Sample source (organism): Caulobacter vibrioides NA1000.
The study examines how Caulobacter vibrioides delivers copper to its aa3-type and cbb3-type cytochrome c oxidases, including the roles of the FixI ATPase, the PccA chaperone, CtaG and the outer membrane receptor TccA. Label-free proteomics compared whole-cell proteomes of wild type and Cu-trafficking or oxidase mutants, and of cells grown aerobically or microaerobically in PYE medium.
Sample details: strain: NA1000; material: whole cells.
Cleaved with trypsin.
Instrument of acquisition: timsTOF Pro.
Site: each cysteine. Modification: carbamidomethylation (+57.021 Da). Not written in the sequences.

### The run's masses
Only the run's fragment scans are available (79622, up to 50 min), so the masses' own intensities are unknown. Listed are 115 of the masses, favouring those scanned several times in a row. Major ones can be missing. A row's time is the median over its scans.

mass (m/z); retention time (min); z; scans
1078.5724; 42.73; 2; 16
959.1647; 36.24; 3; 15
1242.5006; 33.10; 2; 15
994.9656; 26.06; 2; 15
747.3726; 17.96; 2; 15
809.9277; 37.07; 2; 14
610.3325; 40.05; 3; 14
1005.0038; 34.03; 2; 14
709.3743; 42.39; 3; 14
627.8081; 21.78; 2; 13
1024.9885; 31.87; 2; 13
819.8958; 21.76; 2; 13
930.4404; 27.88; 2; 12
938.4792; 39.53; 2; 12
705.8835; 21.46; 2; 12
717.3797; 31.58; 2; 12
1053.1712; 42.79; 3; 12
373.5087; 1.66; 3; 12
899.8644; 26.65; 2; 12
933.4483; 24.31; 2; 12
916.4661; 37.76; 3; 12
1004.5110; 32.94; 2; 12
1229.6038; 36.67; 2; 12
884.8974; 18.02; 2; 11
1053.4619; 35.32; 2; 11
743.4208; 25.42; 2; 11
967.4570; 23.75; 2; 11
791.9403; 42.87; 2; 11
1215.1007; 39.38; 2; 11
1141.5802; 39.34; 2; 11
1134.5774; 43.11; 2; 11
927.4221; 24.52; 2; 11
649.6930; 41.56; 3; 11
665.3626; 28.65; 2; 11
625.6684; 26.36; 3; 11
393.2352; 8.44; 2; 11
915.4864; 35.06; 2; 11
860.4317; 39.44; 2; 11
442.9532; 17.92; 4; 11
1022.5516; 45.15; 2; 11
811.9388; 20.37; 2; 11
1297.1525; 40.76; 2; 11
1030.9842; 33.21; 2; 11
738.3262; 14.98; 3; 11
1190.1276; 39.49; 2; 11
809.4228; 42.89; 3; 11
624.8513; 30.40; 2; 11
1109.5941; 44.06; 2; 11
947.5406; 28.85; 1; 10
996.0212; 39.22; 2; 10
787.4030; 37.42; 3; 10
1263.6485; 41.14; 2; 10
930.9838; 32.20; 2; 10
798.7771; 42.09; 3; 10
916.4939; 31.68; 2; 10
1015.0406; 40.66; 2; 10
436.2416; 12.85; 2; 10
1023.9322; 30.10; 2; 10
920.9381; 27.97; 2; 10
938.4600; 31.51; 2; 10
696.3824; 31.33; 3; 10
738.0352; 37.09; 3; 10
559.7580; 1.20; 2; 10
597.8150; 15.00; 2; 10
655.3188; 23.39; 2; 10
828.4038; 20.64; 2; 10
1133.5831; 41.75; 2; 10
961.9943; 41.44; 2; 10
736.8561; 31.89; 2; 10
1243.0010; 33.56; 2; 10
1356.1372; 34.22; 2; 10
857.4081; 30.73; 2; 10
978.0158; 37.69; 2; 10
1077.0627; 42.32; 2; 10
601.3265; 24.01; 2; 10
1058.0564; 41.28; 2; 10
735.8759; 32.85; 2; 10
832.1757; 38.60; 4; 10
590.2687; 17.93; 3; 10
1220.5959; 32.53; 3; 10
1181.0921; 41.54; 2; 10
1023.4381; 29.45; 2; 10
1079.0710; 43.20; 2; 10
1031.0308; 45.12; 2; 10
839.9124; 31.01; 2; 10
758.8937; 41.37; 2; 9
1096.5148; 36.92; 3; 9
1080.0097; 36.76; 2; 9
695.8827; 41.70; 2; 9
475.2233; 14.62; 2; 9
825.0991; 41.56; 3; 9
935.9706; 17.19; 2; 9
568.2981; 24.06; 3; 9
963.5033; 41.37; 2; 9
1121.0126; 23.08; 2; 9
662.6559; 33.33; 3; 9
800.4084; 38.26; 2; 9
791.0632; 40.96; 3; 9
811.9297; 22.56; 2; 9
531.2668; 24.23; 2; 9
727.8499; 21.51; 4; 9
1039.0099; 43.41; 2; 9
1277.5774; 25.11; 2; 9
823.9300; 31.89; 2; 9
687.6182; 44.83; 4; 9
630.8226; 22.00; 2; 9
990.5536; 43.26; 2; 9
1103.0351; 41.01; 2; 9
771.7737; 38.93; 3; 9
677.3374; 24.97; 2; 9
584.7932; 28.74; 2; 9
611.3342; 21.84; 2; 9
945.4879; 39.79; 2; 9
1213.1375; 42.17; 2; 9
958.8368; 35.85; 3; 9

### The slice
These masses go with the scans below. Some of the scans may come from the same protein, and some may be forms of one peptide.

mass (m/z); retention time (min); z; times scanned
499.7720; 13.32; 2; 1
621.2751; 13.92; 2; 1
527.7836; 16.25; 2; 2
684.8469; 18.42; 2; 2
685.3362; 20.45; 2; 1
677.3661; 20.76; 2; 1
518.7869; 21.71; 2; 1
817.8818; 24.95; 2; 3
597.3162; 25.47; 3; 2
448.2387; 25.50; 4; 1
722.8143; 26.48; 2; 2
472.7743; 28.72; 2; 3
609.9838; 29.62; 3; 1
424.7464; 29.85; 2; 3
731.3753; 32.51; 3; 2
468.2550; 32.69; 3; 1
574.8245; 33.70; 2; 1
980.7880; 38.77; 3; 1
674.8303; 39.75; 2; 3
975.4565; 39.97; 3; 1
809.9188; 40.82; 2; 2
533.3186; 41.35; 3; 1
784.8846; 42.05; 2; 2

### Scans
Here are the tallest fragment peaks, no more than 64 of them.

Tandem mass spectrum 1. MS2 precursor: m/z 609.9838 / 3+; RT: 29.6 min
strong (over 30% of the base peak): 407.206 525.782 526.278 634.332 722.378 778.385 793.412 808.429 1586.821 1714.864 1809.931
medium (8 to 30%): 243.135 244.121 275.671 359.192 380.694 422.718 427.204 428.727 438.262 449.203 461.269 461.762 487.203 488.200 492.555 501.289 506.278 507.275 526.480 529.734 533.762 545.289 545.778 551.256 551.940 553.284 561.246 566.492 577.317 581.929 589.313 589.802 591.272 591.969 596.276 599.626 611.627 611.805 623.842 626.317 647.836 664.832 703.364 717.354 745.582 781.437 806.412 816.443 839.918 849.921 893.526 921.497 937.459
Ions assigned: 407.206 (y3 +TMR), 506.278 (y4 +V), 577.317 (y5 +A), 634.332 (y6 +G), 778.385 (y8 +GS), 664.832 (y13 2+), 793.412 (y15 2+ +TR), 1714.864 (y16 +E), 243.135 (b2 +LE), 808.429 (b7), 461.269 (b8 2+ +L), 525.782 (b9 2+ +E), 626.317 (b12 2+ +GSG), 703.364 (y7-H2O), 380.694 (y8-H2O 2+), 545.289 (b10-H2O 2+), 545.778 (b10-NH3 2+), 526.278 (b9 2+ isotope)
Likeliest peptide: LETRPPNLEGSGAVTMR
Assignment confidence: near certain
Close rivals: none found

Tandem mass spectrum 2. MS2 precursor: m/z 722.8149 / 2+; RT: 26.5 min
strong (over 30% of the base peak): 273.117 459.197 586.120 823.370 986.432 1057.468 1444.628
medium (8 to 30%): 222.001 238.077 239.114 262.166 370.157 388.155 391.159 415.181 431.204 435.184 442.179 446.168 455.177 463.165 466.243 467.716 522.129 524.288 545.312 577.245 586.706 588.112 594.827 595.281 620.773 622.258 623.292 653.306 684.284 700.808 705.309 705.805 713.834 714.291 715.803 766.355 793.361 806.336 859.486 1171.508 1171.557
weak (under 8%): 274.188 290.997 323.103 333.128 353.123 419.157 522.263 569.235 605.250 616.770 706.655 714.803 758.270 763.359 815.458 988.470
Ions assigned: 466.243 (y4), 595.281 (y5 +E), 766.355 (y7 +NG), 823.370 (y8 +G), 986.432 (y9 +Y), 1057.468 (y10 +A), 1171.508 (y11 +N), 388.155 (b3 +WSN), 459.197 (b4 +A), 622.258 (b5 +Y), 806.336 (y8-NH3), 577.245 (y11-H2O 2+), 620.773 (y12-H2O 2+), 431.204 (a4), 714.291 (precursor-NH3 2+), 1444.628 (precursor), 273.117 (internal SNA), 391.159 (internal GEGF)
Likeliest peptide: WSNAYGNGEGFSR
Assignment confidence: near certain
Close rivals: none found

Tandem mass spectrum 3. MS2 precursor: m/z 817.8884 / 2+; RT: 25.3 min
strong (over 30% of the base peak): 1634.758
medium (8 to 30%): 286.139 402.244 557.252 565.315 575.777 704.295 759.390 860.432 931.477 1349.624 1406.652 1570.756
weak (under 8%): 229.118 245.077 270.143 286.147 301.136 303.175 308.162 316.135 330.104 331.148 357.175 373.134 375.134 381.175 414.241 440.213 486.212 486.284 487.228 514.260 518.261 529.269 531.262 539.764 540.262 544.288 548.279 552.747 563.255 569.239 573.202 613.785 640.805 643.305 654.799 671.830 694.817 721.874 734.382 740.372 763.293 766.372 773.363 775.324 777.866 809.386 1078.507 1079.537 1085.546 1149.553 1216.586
Ions assigned: 303.175 (y2 +QR), 402.244 (y3 +V), 565.315 (y4 +Y), 759.390 (y6 +GH), 860.432 (y7 +T), 931.477 (y8 +A), 1078.507 (y9 +M[Oxidation]), 539.764 (y9 2+), 1149.553 (y10 +A), 1349.624 (y12 +AE), 1406.652 (y13 +G), 229.118 (b2 +DL), 286.139 (b3 +G), 357.175 (b4 +A), 486.212 (b5 +E), 557.252 (b6 +A), 704.295 (b7 +M[Oxidation]), 775.324 (b8 +A), 286.147 (y2-NH3), 548.279 (y4-NH3), 1085.546 (y10-CH4SO), 694.817 (y13-H2O 2+), 809.386 (precursor-NH3 2+), 1634.758 (precursor)
Likeliest peptide: DLGAEAM[Oxidation]ATGHYVQR
Assignment confidence: near certain
Close rivals: none found

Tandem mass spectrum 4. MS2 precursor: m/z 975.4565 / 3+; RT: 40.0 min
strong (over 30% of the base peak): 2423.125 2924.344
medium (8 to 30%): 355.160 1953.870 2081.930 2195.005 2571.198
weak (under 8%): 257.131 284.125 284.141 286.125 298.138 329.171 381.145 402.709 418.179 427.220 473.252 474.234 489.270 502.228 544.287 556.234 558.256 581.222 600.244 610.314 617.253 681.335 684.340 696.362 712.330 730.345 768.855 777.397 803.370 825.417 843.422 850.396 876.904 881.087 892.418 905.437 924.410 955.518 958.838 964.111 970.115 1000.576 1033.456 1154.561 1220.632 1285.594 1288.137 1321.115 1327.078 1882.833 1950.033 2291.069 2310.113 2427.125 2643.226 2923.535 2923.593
Ions assigned: 473.252 (y4), 544.287 (y5 +A), 681.335 (y6 +H), 768.855 (y15 2+), 1882.833 (y18 +MNT), 1953.870 (y19 +A), 2081.930 (y20 +Q), 2195.005 (y21 +L), 1154.561 (y22 2+ +L), 2423.125 (y23 +D), 1285.594 (y24 2+ +F), 1321.115 (y25 2+ +A), 881.087 (y25 3+), 284.125 (b3 +GPE), 355.160 (b4 +A), 502.228 (b5 +F), 617.253 (b6 +D), 730.345 (b7 +L), 843.422 (b8 +L), 1327.078 (b26 2+), 777.397 (y7-NH3), 2291.069 (y22-NH3), 712.330 (b7-H2O), 825.417 (b8-H2O), 474.234 (a5), 2924.344 (precursor), 298.138 (internal PEA), 418.179 (internal AMNT), 489.270 (internal FDLL)
Likeliest peptide: GPEAFDLLQAMNTGHDGSMGTLHANSPR
Assignment confidence: very likely
Close rivals: none found

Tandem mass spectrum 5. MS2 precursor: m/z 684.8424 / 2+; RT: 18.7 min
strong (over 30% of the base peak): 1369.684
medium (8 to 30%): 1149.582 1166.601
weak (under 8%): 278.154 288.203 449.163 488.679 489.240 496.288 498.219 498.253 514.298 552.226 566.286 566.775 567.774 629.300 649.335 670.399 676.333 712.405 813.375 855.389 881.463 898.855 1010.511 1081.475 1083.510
Ions assigned: 288.203 (y2 +LR), 514.298 (y4 +PE), 670.399 (y5 +R), 1166.601 (y11), 855.389 (b9), 1081.475 (b11 +PE), 496.288 (y4-H2O), 881.463 (y8-NH3), 498.253 (y9-NH3 2+), 1149.582 (y11-NH3), 676.333 (precursor-NH3 2+)
Likeliest peptide: AMPGNGGNRPELR
Assignment confidence: very likely
Close rivals: none found

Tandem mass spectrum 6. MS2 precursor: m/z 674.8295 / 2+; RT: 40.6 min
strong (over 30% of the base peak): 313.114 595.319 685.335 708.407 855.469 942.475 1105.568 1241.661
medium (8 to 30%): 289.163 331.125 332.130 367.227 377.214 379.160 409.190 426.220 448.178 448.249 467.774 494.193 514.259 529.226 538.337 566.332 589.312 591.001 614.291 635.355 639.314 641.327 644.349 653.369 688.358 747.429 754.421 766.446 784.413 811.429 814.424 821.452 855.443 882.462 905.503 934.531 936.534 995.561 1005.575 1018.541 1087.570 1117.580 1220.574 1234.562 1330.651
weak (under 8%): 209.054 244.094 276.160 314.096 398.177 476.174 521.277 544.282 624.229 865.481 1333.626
Ions assigned: 377.214 (y3 +TTR), 448.249 (y4 +A), 595.319 (y5 +F), 708.407 (y6 +L), 855.469 (y7 +F), 1018.541 (y8 +Y), 1105.568 (y9 +S), 244.094 (b2 +DQ), 331.125 (b3 +S), 494.193 (b4 +Y), 289.163 (y5-H2O 2+), 1087.570 (y9-H2O), 544.282 (y9-H2O 2+), 313.114 (b3-H2O), 314.096 (b3-NH3), 476.174 (b4-H2O), 624.229 (b5-NH3), 379.160 (internal QSY)
Likeliest peptide: DQSYFLFATTR
Assignment confidence: near certain
Close rivals: none found
Likely interfering peptide: SEPGAGLGLSLVSAVATSHGGR/3 at m/z 675.03, with 426.220 (y4), 685.335 (y7), 855.443 (y9), 942.475 (y10), 1241.661 (y13)

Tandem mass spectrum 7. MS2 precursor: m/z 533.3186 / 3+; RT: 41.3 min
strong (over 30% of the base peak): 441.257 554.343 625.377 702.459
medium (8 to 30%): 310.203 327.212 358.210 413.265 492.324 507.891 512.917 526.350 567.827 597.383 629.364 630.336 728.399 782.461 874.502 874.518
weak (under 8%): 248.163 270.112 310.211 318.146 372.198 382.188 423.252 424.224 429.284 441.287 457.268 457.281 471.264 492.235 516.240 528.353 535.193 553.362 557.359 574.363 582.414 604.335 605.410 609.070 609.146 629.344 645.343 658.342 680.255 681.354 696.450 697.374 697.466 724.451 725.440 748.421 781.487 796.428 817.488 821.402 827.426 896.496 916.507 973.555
Ions assigned: 492.324 (y4), 605.410 (y5 +L), 702.459 (y6 +P), 817.488 (y7 +D), 874.502 (y8 +G), 973.555 (y9 +V), 327.212 (b3 +RGL), 441.257 (b4 +N), 554.343 (b5 +I), 625.377 (b6 +A), 724.451 (b7 +V), 896.496 (b9 +GD), 423.252 (b4-H2O), 424.224 (b4-NH3), 413.265 (a4), 526.350 (a5), 597.383 (a6), 696.450 (a7), 358.210 (internal PLF), 457.281 (internal PLFV)
Likeliest peptide: RGLNIAVGDPLFVVK
Assignment confidence: near certain
Close rivals: none found

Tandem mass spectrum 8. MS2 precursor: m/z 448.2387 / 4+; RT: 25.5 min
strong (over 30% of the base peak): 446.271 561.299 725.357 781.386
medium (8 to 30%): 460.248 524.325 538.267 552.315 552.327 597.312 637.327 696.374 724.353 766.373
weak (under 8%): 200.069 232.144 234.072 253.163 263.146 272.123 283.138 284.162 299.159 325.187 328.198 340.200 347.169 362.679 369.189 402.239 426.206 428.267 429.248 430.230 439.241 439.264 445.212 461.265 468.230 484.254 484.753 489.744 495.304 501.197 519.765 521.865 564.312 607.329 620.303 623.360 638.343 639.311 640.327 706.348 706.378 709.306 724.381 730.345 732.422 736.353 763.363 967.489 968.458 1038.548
Ions assigned: 232.144 (y2 +GR), 347.169 (y3 +D), 460.248 (y4 +L), 597.312 (y5 +H), 299.159 (y5 2+), 696.374 (y6 +V), 967.489 (y9 +GDV), 484.254 (y9 2+), 1038.548 (y10 +A), 519.765 (y10 2+), 495.304 (b4), 552.327 (b5 +G), 623.360 (b6 +A), 639.311 (y13-H2O 2+), 253.163 (b2-NH3), 489.744 (b10-NH3 2+)
Likeliest peptide: IRPQGAEAGDVVHLDGR
Assignment confidence: near certain
Close rivals: none found

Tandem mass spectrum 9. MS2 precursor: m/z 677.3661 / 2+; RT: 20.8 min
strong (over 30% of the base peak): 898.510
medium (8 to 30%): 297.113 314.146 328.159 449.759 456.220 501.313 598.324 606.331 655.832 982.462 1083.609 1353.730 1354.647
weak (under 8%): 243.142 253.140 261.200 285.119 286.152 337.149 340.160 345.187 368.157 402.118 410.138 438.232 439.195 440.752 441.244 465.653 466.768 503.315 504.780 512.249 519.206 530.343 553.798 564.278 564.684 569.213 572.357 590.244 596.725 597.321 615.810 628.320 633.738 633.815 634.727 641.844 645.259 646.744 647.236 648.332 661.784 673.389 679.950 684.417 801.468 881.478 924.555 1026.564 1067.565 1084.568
Ions assigned: 501.313 (y4), 572.357 (y5 +A), 673.389 (y6 +T), 801.468 (y7 +Q), 898.510 (y8 +P), 449.759 (y8 2+), 1026.564 (y9 +Q), 1083.609 (y10 +G), 606.331 (y11 2+ +Q), 641.844 (y12 2+ +A), 328.159 (b4), 456.220 (b5 +Q), 881.478 (y8-NH3), 440.752 (y8-H2O 2+), 441.244 (y8-NH3 2+), 504.780 (y9-H2O 2+), 597.321 (y11-H2O 2+), 439.195 (b5-NH3), 243.142 (a3), 1353.730 (precursor), 314.146 (internal QGQ), 512.249 (internal PQTAN)
Likeliest peptide: AAQGQPQTANIVR
Assignment confidence: near certain
Close rivals: none found

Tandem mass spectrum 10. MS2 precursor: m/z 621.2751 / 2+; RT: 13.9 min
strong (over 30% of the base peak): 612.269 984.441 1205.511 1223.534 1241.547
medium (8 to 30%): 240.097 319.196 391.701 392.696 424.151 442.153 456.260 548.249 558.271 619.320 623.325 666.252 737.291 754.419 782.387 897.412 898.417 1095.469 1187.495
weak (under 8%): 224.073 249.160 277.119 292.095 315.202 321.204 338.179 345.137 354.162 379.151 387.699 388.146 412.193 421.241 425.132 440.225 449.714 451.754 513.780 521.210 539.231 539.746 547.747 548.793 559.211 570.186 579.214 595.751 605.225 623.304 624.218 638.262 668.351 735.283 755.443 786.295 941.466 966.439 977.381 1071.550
Ions assigned: 319.196 (y3 +ATK), 456.260 (y4 +H), 619.320 (y5 +Y), 782.387 (y6 +Y), 391.701 (y6 2+), 897.412 (y7 +D), 984.441 (y8 +S), 345.137 (b3 +EQS), 786.295 (b6 +DYY), 966.439 (y8-H2O), 1095.469 (y9-NH3), 547.747 (y9-H2O 2+), 548.249 (y9-NH3 2+), 240.097 (b2-H2O), 442.153 (b4-H2O), 605.225 (b5-H2O), 977.381 (b8-NH3), 612.269 (precursor-H2O 2+), 1241.547 (precursor), 898.417 (y7 isotope)
Likeliest peptide: EQSDYYHATK
Assignment confidence: near certain
Close rivals: none found

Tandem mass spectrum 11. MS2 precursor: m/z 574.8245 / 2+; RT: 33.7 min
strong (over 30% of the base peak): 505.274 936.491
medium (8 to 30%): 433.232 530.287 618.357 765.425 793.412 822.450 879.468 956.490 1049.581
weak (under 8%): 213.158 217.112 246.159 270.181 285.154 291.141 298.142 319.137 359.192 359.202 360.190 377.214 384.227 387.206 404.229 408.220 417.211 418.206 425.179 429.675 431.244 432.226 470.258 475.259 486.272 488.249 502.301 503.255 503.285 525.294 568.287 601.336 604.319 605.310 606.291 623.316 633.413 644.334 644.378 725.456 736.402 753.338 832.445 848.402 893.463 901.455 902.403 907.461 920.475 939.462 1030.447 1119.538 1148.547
Ions assigned: 377.214 (y3 +TTR), 505.274 (y5 +AG), 618.357 (y6 +I), 765.425 (y7 +F), 822.450 (y8 +G), 879.468 (y9 +G), 936.491 (y10 +G), 1049.581 (y11 +L), 525.294 (y11 2+), 213.158 (b2 +VL), 270.181 (b3 +G), 384.227 (b5 +GG), 644.378 (b7 +FI), 359.202 (y3-H2O), 360.190 (y3-NH3), 417.211 (y4-NH3), 488.249 (y5-NH3), 601.336 (y6-NH3), 285.154 (internal LGGG)
Likeliest peptide: VLGGGFIAGTTR
Assignment confidence: near certain
Close rivals: none found

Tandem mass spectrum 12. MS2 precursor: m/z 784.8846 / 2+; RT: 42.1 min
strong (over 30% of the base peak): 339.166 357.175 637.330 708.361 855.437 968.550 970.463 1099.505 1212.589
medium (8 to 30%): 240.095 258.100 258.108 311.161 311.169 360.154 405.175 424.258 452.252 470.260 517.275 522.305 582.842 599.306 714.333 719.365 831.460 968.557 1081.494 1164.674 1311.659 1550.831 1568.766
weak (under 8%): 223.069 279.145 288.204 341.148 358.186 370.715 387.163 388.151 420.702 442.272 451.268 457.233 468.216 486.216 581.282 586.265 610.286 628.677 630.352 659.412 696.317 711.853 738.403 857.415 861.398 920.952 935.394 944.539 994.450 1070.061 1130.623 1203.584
Ions assigned: 288.204 (y2 +LR), 451.268 (y3 +Y), 522.305 (y4 +A), 637.330 (y5 +D), 708.361 (y6 +A), 855.437 (y7 +F), 970.463 (y8 +D), 1099.505 (y9 +E), 1212.589 (y10 +I), 1311.659 (y11 +V), 258.108 (b2 +EQ), 357.175 (b3 +V), 470.260 (b4 +I), 599.306 (b5 +E), 714.333 (b6 +D), 861.398 (b7 +F), 1081.494 (y9-H2O), 711.853 (y12-NH3 2+), 240.095 (b2-H2O), 339.166 (b3-H2O), 452.252 (b4-H2O), 696.317 (b6-H2O), 1568.766 (precursor)
Likeliest peptide: EQVIEDFADAYLR
Assignment confidence: near certain
Close rivals: none found
Likely interfering peptide: QFEPVPQLLENVR/2 at m/z 784.93, with 405.175 (b3), 517.275 (y4), 968.550 (y8), 1164.674 (y10)

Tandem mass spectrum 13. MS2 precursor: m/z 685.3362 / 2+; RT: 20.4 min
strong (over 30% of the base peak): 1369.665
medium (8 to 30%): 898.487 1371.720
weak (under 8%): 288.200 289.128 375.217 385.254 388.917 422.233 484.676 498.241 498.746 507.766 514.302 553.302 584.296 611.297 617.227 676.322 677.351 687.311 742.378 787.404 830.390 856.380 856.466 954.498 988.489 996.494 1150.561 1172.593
Compared with scan 5, this peptide measures about 0.99 Da heavier. Shared peaks include scan 5's y2 and y4. Moved by the same mass: scan 5's b9 to 856.380.
Ions assigned: 288.200 (y2 +LR), 514.302 (y4 +PE), 898.487 (y8), 584.296 (y11 2+ +PGN[Deamidated]), 856.380 (b9), 996.494 (y9-NH3), 498.746 (y9-NH3 2+), 1150.561 (y11-NH3), 676.322 (precursor-H2O 2+), 1369.665 (precursor)
Likeliest peptide: AMPGN[Deamidated]GGNRPELR
Assignment confidence: very likely
Close rivals: none found

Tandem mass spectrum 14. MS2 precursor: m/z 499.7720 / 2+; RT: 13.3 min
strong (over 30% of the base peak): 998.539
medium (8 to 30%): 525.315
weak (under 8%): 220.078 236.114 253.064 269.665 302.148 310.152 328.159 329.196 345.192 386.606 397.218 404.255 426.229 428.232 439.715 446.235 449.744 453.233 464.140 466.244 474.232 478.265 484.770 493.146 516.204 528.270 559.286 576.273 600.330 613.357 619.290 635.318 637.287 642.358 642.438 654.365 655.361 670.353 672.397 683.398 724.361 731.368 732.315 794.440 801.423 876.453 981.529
Ions assigned: 329.196 (y3 +PGR), 525.315 (y5 +PV), 654.365 (y6 +E), 345.192 (b3 +STR), 474.232 (b4 +E), 670.353 (b6 +PV), 397.218 (y7-NH3 2+), 328.159 (b3-NH3), 446.235 (a4), 642.358 (a6), 998.539 (precursor)
Likeliest peptide: STREPVPGR
Assignment confidence: very likely
Close rivals: none found

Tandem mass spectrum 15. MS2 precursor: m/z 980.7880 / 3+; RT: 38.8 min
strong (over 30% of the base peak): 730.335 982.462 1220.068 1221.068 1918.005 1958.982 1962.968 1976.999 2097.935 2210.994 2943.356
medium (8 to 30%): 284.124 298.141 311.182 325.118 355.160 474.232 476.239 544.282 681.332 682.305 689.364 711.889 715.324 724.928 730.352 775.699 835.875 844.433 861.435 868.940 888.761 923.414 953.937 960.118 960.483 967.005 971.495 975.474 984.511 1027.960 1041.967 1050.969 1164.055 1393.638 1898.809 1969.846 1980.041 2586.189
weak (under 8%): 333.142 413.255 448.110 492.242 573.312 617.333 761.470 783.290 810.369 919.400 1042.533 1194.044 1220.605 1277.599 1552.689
Compared with scan 4, the neutral mass is about 15.99 Da heavier. Shared peaks include that scan's b3, b4, b7, y5 and y6. Shifted by that mass: scan 4's y18 to 1898.809, y19 to 1969.846, y20 to 2097.935, y21 to 2210.994.
Ions assigned: 544.282 (y5), 681.332 (y6 +H), 1552.689 (y15), 1898.809 (y18 +MNT), 1969.846 (y19 +A), 2097.935 (y20 +Q), 2210.994 (y21 +L), 1220.068 (y23 2+ +DL), 2586.189 (y24 +F), 1393.638 (y26 2+ +EA), 284.124 (b3 +GPE), 355.160 (b4 +A), 730.335 (b7 +FDL), 971.495 (b9 +LQ), 1042.533 (b10 +A), 298.141 (internal PEA)
Likeliest peptide: GPEAFDLLQAMNTGHDGSM[Oxidation]GTLHANSPR
Assignment confidence: very likely
Close rivals: none found

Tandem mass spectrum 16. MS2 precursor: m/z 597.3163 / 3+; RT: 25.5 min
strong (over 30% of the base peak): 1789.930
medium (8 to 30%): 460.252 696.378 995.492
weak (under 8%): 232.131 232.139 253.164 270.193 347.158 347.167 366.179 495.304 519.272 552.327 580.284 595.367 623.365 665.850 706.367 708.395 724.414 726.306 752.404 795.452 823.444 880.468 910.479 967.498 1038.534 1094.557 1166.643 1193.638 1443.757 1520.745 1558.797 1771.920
The same neutral mass as scan 8, in a different charge state and at about the same time. Shared peaks include that scan's b5, b6, y2, y3, y4, y6, y9 and y10.
Ions assigned: 232.139 (y2 +GR), 347.167 (y3 +D), 460.252 (y4 +L), 696.378 (y6 +VH), 795.452 (y7 +V), 910.479 (y8 +D), 967.498 (y9 +G), 1038.534 (y10 +A), 1520.745 (y15), 270.193 (b2 +IR), 495.304 (b4 +PQ), 552.327 (b5 +G), 623.365 (b6 +A), 752.404 (b7 +E), 823.444 (b8 +A), 880.468 (b9 +G), 995.492 (b10 +D), 1094.557 (b11 +V), 1193.638 (b12 +V), 665.850 (b13 2+ +H), 1443.757 (b14 +L), 1558.797 (b15 +D), 580.284 (y5-NH3), 253.164 (b2-NH3), 595.367 (a6), 724.414 (a7), 1789.930 (precursor), 366.179 (internal HLD)
Likeliest peptide: IRPQGAEAGDVVHLDGR
Assignment confidence: near certain
Close rivals: none found

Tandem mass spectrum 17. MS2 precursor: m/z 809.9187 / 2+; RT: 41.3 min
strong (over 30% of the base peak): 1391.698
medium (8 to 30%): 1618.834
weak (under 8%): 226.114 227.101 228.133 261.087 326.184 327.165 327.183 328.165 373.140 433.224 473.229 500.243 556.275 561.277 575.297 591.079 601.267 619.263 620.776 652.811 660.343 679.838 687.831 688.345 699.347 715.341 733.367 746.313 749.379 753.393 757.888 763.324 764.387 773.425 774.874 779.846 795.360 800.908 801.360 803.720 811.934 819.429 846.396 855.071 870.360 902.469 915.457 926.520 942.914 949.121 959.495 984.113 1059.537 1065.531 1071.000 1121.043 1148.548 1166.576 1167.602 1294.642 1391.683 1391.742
Ions assigned: 561.277 (y4), 660.343 (y5 +V), 773.425 (y6 +I), 902.469 (y7 +E), 1065.531 (y8 +Y), 1166.576 (y9 +T), 1294.642 (y10 +Q), 1391.698 (y11 +P), 228.133 (b2 +NL), 846.396 (b7), 687.831 (y11-NH3 2+), 699.347 (b6-H2O), 800.908 (precursor-H2O 2+), 327.165 (internal PQT)
Likeliest peptide: NLPQTYEIVEAWR
Assignment confidence: near certain
Close rivals: none found

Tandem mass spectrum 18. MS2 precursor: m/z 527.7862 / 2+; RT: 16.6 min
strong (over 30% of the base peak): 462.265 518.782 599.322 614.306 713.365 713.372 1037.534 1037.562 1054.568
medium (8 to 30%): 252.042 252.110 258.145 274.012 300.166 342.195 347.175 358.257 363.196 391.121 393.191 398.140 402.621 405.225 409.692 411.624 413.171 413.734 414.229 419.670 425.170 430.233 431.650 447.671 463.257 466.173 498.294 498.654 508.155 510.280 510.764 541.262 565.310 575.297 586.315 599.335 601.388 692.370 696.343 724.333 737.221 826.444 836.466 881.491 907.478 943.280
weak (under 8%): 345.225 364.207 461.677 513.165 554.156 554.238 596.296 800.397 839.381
Ions assigned: 363.196 (y3 +TSR), 462.265 (y4 +V), 599.322 (y5 +H), 300.166 (y5 2+), 713.372 (y6 +N), 826.444 (y7 +L), 413.734 (y7 2+), 463.257 (y8 2+ +V), 692.370 (b6), 696.343 (y6-NH3), 575.297 (b5-H2O), 518.782 (precursor-H2O 2+)
Likeliest peptide: EVLNHVTSR
Assignment confidence: near certain
Close rivals: none found

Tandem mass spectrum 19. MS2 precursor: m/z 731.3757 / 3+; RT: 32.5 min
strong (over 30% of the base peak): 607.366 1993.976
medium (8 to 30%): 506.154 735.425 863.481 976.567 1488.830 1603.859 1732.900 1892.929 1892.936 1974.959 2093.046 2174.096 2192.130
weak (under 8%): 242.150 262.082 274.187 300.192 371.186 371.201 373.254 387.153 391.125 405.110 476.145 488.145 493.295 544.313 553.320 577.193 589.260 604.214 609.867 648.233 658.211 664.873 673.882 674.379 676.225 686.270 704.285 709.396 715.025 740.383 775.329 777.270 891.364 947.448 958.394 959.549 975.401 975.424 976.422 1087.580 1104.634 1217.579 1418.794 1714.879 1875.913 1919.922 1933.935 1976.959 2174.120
Ions assigned: 274.187 (y2 +VR), 373.254 (y3 +V), 607.366 (y5 +PH), 735.425 (y6 +Q), 863.481 (y7 +Q), 976.567 (y8 +L), 1104.634 (y9 +Q), 673.882 (y11 2+ +EL), 709.396 (y12 2+ +A), 1488.830 (y13 +A), 1603.859 (y14 +D), 1732.900 (y15 +E), 1892.929 (y16 +C), 1993.976 (y17 +T), 2093.046 (y18 +V), 300.192 (b3 +VVT), 589.260 (b5 +CE), 704.285 (b6 +D), 775.329 (b7 +A), 975.401 (b9 +AE), 493.295 (y4-NH3), 959.549 (y8-NH3), 664.873 (y11-H2O 2+), 1714.879 (y15-H2O), 1875.913 (y16-NH3), 1976.959 (y17-NH3), 242.150 (internal LQ), 387.153 (internal EDAA), 391.125 (internal TCE), 405.110 (internal CED), 476.145 (internal CEDA), 506.154 (internal TCED)
Likeliest peptide: VVTCEDAAELQLQQPHVVR
Assignment confidence: near certain
Close rivals: none found

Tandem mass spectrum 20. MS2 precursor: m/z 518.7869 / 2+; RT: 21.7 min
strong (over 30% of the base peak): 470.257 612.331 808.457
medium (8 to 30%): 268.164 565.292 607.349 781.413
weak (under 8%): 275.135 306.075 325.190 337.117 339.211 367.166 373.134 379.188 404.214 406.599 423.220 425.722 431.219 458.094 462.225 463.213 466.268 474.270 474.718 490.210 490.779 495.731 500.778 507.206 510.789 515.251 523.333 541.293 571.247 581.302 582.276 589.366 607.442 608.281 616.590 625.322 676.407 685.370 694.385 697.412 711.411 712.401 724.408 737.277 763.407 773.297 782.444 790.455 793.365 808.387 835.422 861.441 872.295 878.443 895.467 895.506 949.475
Ions assigned: 470.257 (y4), 541.293 (y5 +A), 612.331 (y6 +A), 808.457 (y8 +PV), 268.164 (internal PVA), 565.292 (internal PVAAPE)
Likeliest peptide: VEPVAAPEPK
Assignment confidence: near certain
Close rivals: none found

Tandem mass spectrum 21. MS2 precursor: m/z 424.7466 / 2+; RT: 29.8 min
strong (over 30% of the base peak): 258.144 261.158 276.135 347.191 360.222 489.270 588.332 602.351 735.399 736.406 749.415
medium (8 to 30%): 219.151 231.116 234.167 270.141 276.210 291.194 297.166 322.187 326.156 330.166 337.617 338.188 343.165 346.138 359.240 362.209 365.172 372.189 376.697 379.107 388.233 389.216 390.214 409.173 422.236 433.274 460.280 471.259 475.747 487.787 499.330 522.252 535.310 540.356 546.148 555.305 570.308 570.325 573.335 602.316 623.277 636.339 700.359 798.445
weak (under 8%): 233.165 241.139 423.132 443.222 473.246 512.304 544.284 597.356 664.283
Ions assigned: 261.158 (y3 +GGK), 602.351 (y6 +IEV), 749.415 (y7 +F), 360.222 (b3 +VFI), 489.270 (b4 +E), 588.332 (b5 +V), 471.259 (b4-H2O), 570.325 (b5-H2O), 219.151 (a2)
Likeliest peptide: VFIEVGGK
Assignment confidence: very likely
Close rivals: LFQIAEK - long shot

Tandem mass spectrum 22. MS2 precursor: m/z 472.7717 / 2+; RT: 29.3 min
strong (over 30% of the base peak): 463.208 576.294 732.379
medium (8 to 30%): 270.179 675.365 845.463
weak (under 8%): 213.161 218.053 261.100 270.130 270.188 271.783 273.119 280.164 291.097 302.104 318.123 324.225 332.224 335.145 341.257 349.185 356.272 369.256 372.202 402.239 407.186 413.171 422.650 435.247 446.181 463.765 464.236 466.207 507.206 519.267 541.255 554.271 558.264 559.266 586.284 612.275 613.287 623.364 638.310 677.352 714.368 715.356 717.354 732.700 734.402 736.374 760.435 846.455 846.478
Ions assigned: 335.145 (y2 +CR), 463.208 (y4 +GA), 576.294 (y5 +I), 675.365 (y6 +V), 732.379 (y7 +G), 845.463 (y8 +L), 213.161 (b2 +VL), 270.179 (b3 +G), 369.256 (b4 +V), 318.123 (y2-NH3), 446.181 (y4-NH3), 559.266 (y5-NH3), 715.356 (y7-NH3), 341.257 (a4), 463.765 (precursor-H2O 2+)
Likeliest peptide: VLGVIGACR
Assignment confidence: near certain
Close rivals: none found

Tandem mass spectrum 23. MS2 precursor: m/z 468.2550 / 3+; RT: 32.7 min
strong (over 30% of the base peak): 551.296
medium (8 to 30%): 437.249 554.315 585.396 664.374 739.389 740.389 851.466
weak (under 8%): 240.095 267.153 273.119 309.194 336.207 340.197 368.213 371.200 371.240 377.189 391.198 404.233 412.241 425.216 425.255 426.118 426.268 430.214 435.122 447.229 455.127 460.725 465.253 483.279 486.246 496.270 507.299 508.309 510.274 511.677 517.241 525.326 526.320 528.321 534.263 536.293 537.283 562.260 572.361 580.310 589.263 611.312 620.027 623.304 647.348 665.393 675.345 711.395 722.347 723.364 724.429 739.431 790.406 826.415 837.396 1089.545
Ions assigned: 437.249 (y3 +YVR), 551.296 (y4 +N), 664.374 (y5 +L), 425.255 (b4), 739.389 (b7 +GAW), 534.263 (y4-NH3), 647.348 (y5-NH3), 1089.545 (y9-NH3), 465.253 (b5-NH3), 536.293 (b6-NH3), 711.395 (a7), 391.198 (internal LNY), 425.216 (internal PAQGA)
Likeliest peptide: KPAQGAWLNYVR
Assignment confidence: very likely
Close rivals: none found

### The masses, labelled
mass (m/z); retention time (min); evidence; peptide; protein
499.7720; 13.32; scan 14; STREPVPGR; mnmA
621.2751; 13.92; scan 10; EQSDYYHATK; cpaF
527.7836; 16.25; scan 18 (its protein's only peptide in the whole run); EVLNHVTSR; MarR-family transcriptional regulator (A0A0H3CD65) (rests on one peptide)
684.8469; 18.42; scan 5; AMPGNGGNRPELR; mnmA
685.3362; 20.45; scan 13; AMPGN[Deamidated]GGNRPELR; mnmA
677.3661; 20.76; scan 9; AAQGQPQTANIVR; cpaF
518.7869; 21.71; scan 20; VEPVAAPEPK; cpaF
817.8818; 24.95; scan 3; DLGAEAM[Oxidation]ATGHYVQR; mnmA
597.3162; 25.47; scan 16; IRPQGAEAGDVVHLDGR; mnmA
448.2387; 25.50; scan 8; IRPQGAEAGDVVHLDGR; mnmA
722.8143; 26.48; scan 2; WSNAYGNGEGFSR; Amylosucrase SucB (A0A0H3C6Q6)
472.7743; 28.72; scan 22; VLGVIGACR; cpaF
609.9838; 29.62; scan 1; LETRPPNLEGSGAVTMR; cpaF
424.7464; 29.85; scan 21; VFIEVGGK; cpaF
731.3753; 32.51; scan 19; VVTCEDAAELQLQQPHVVR; cpaF
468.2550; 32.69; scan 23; KPAQGAWLNYVR; Amylosucrase SucB (A0A0H3C6Q6)
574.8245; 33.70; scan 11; VLGGGFIAGTTR; mnmA
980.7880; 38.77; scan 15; GPEAFDLLQAMNTGHDGSM[Oxidation]GTLHANSPR; cpaF
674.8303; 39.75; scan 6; DQSYFLFATTR; mnmA
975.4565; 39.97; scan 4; GPEAFDLLQAMNTGHDGSMGTLHANSPR; cpaF
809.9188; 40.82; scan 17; NLPQTYEIVEAWR; Amylosucrase SucB (A0A0H3C6Q6)
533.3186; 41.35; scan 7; RGLNIAVGDPLFVVK; mnmA
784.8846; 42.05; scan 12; EQVIEDFADAYLR; mnmA

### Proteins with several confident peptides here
- Scans 1, 4, 9, 10, 15, 19, 20, 21 and 22: 8 peptides of Pilus assembly ATPase CpaF (cpaF, A0A0H3CDS2). These scans cover residues 33-42, 64-86, 171-178, 266-274, 304-339 and 360-387 of its 501 residues.
- Scans 2, 17 and 23: 3 peptides of Amylosucrase SucB (CCNA_01193, A0A0H3C6Q6). These scans cover residues 285-297, 365-376 and 398-410 of its 609 residues.
- Scans 3, 5, 6, 7, 8, 11, 12, 13, 14 and 16: 8 peptides of tRNA-specific 2-thiouridylase MnmA (mnmA, P58074). These scans cover residues 88-100, 125-152, 160-170, 223-239, 256-270, 321-329 and 365-376 of its 383 residues.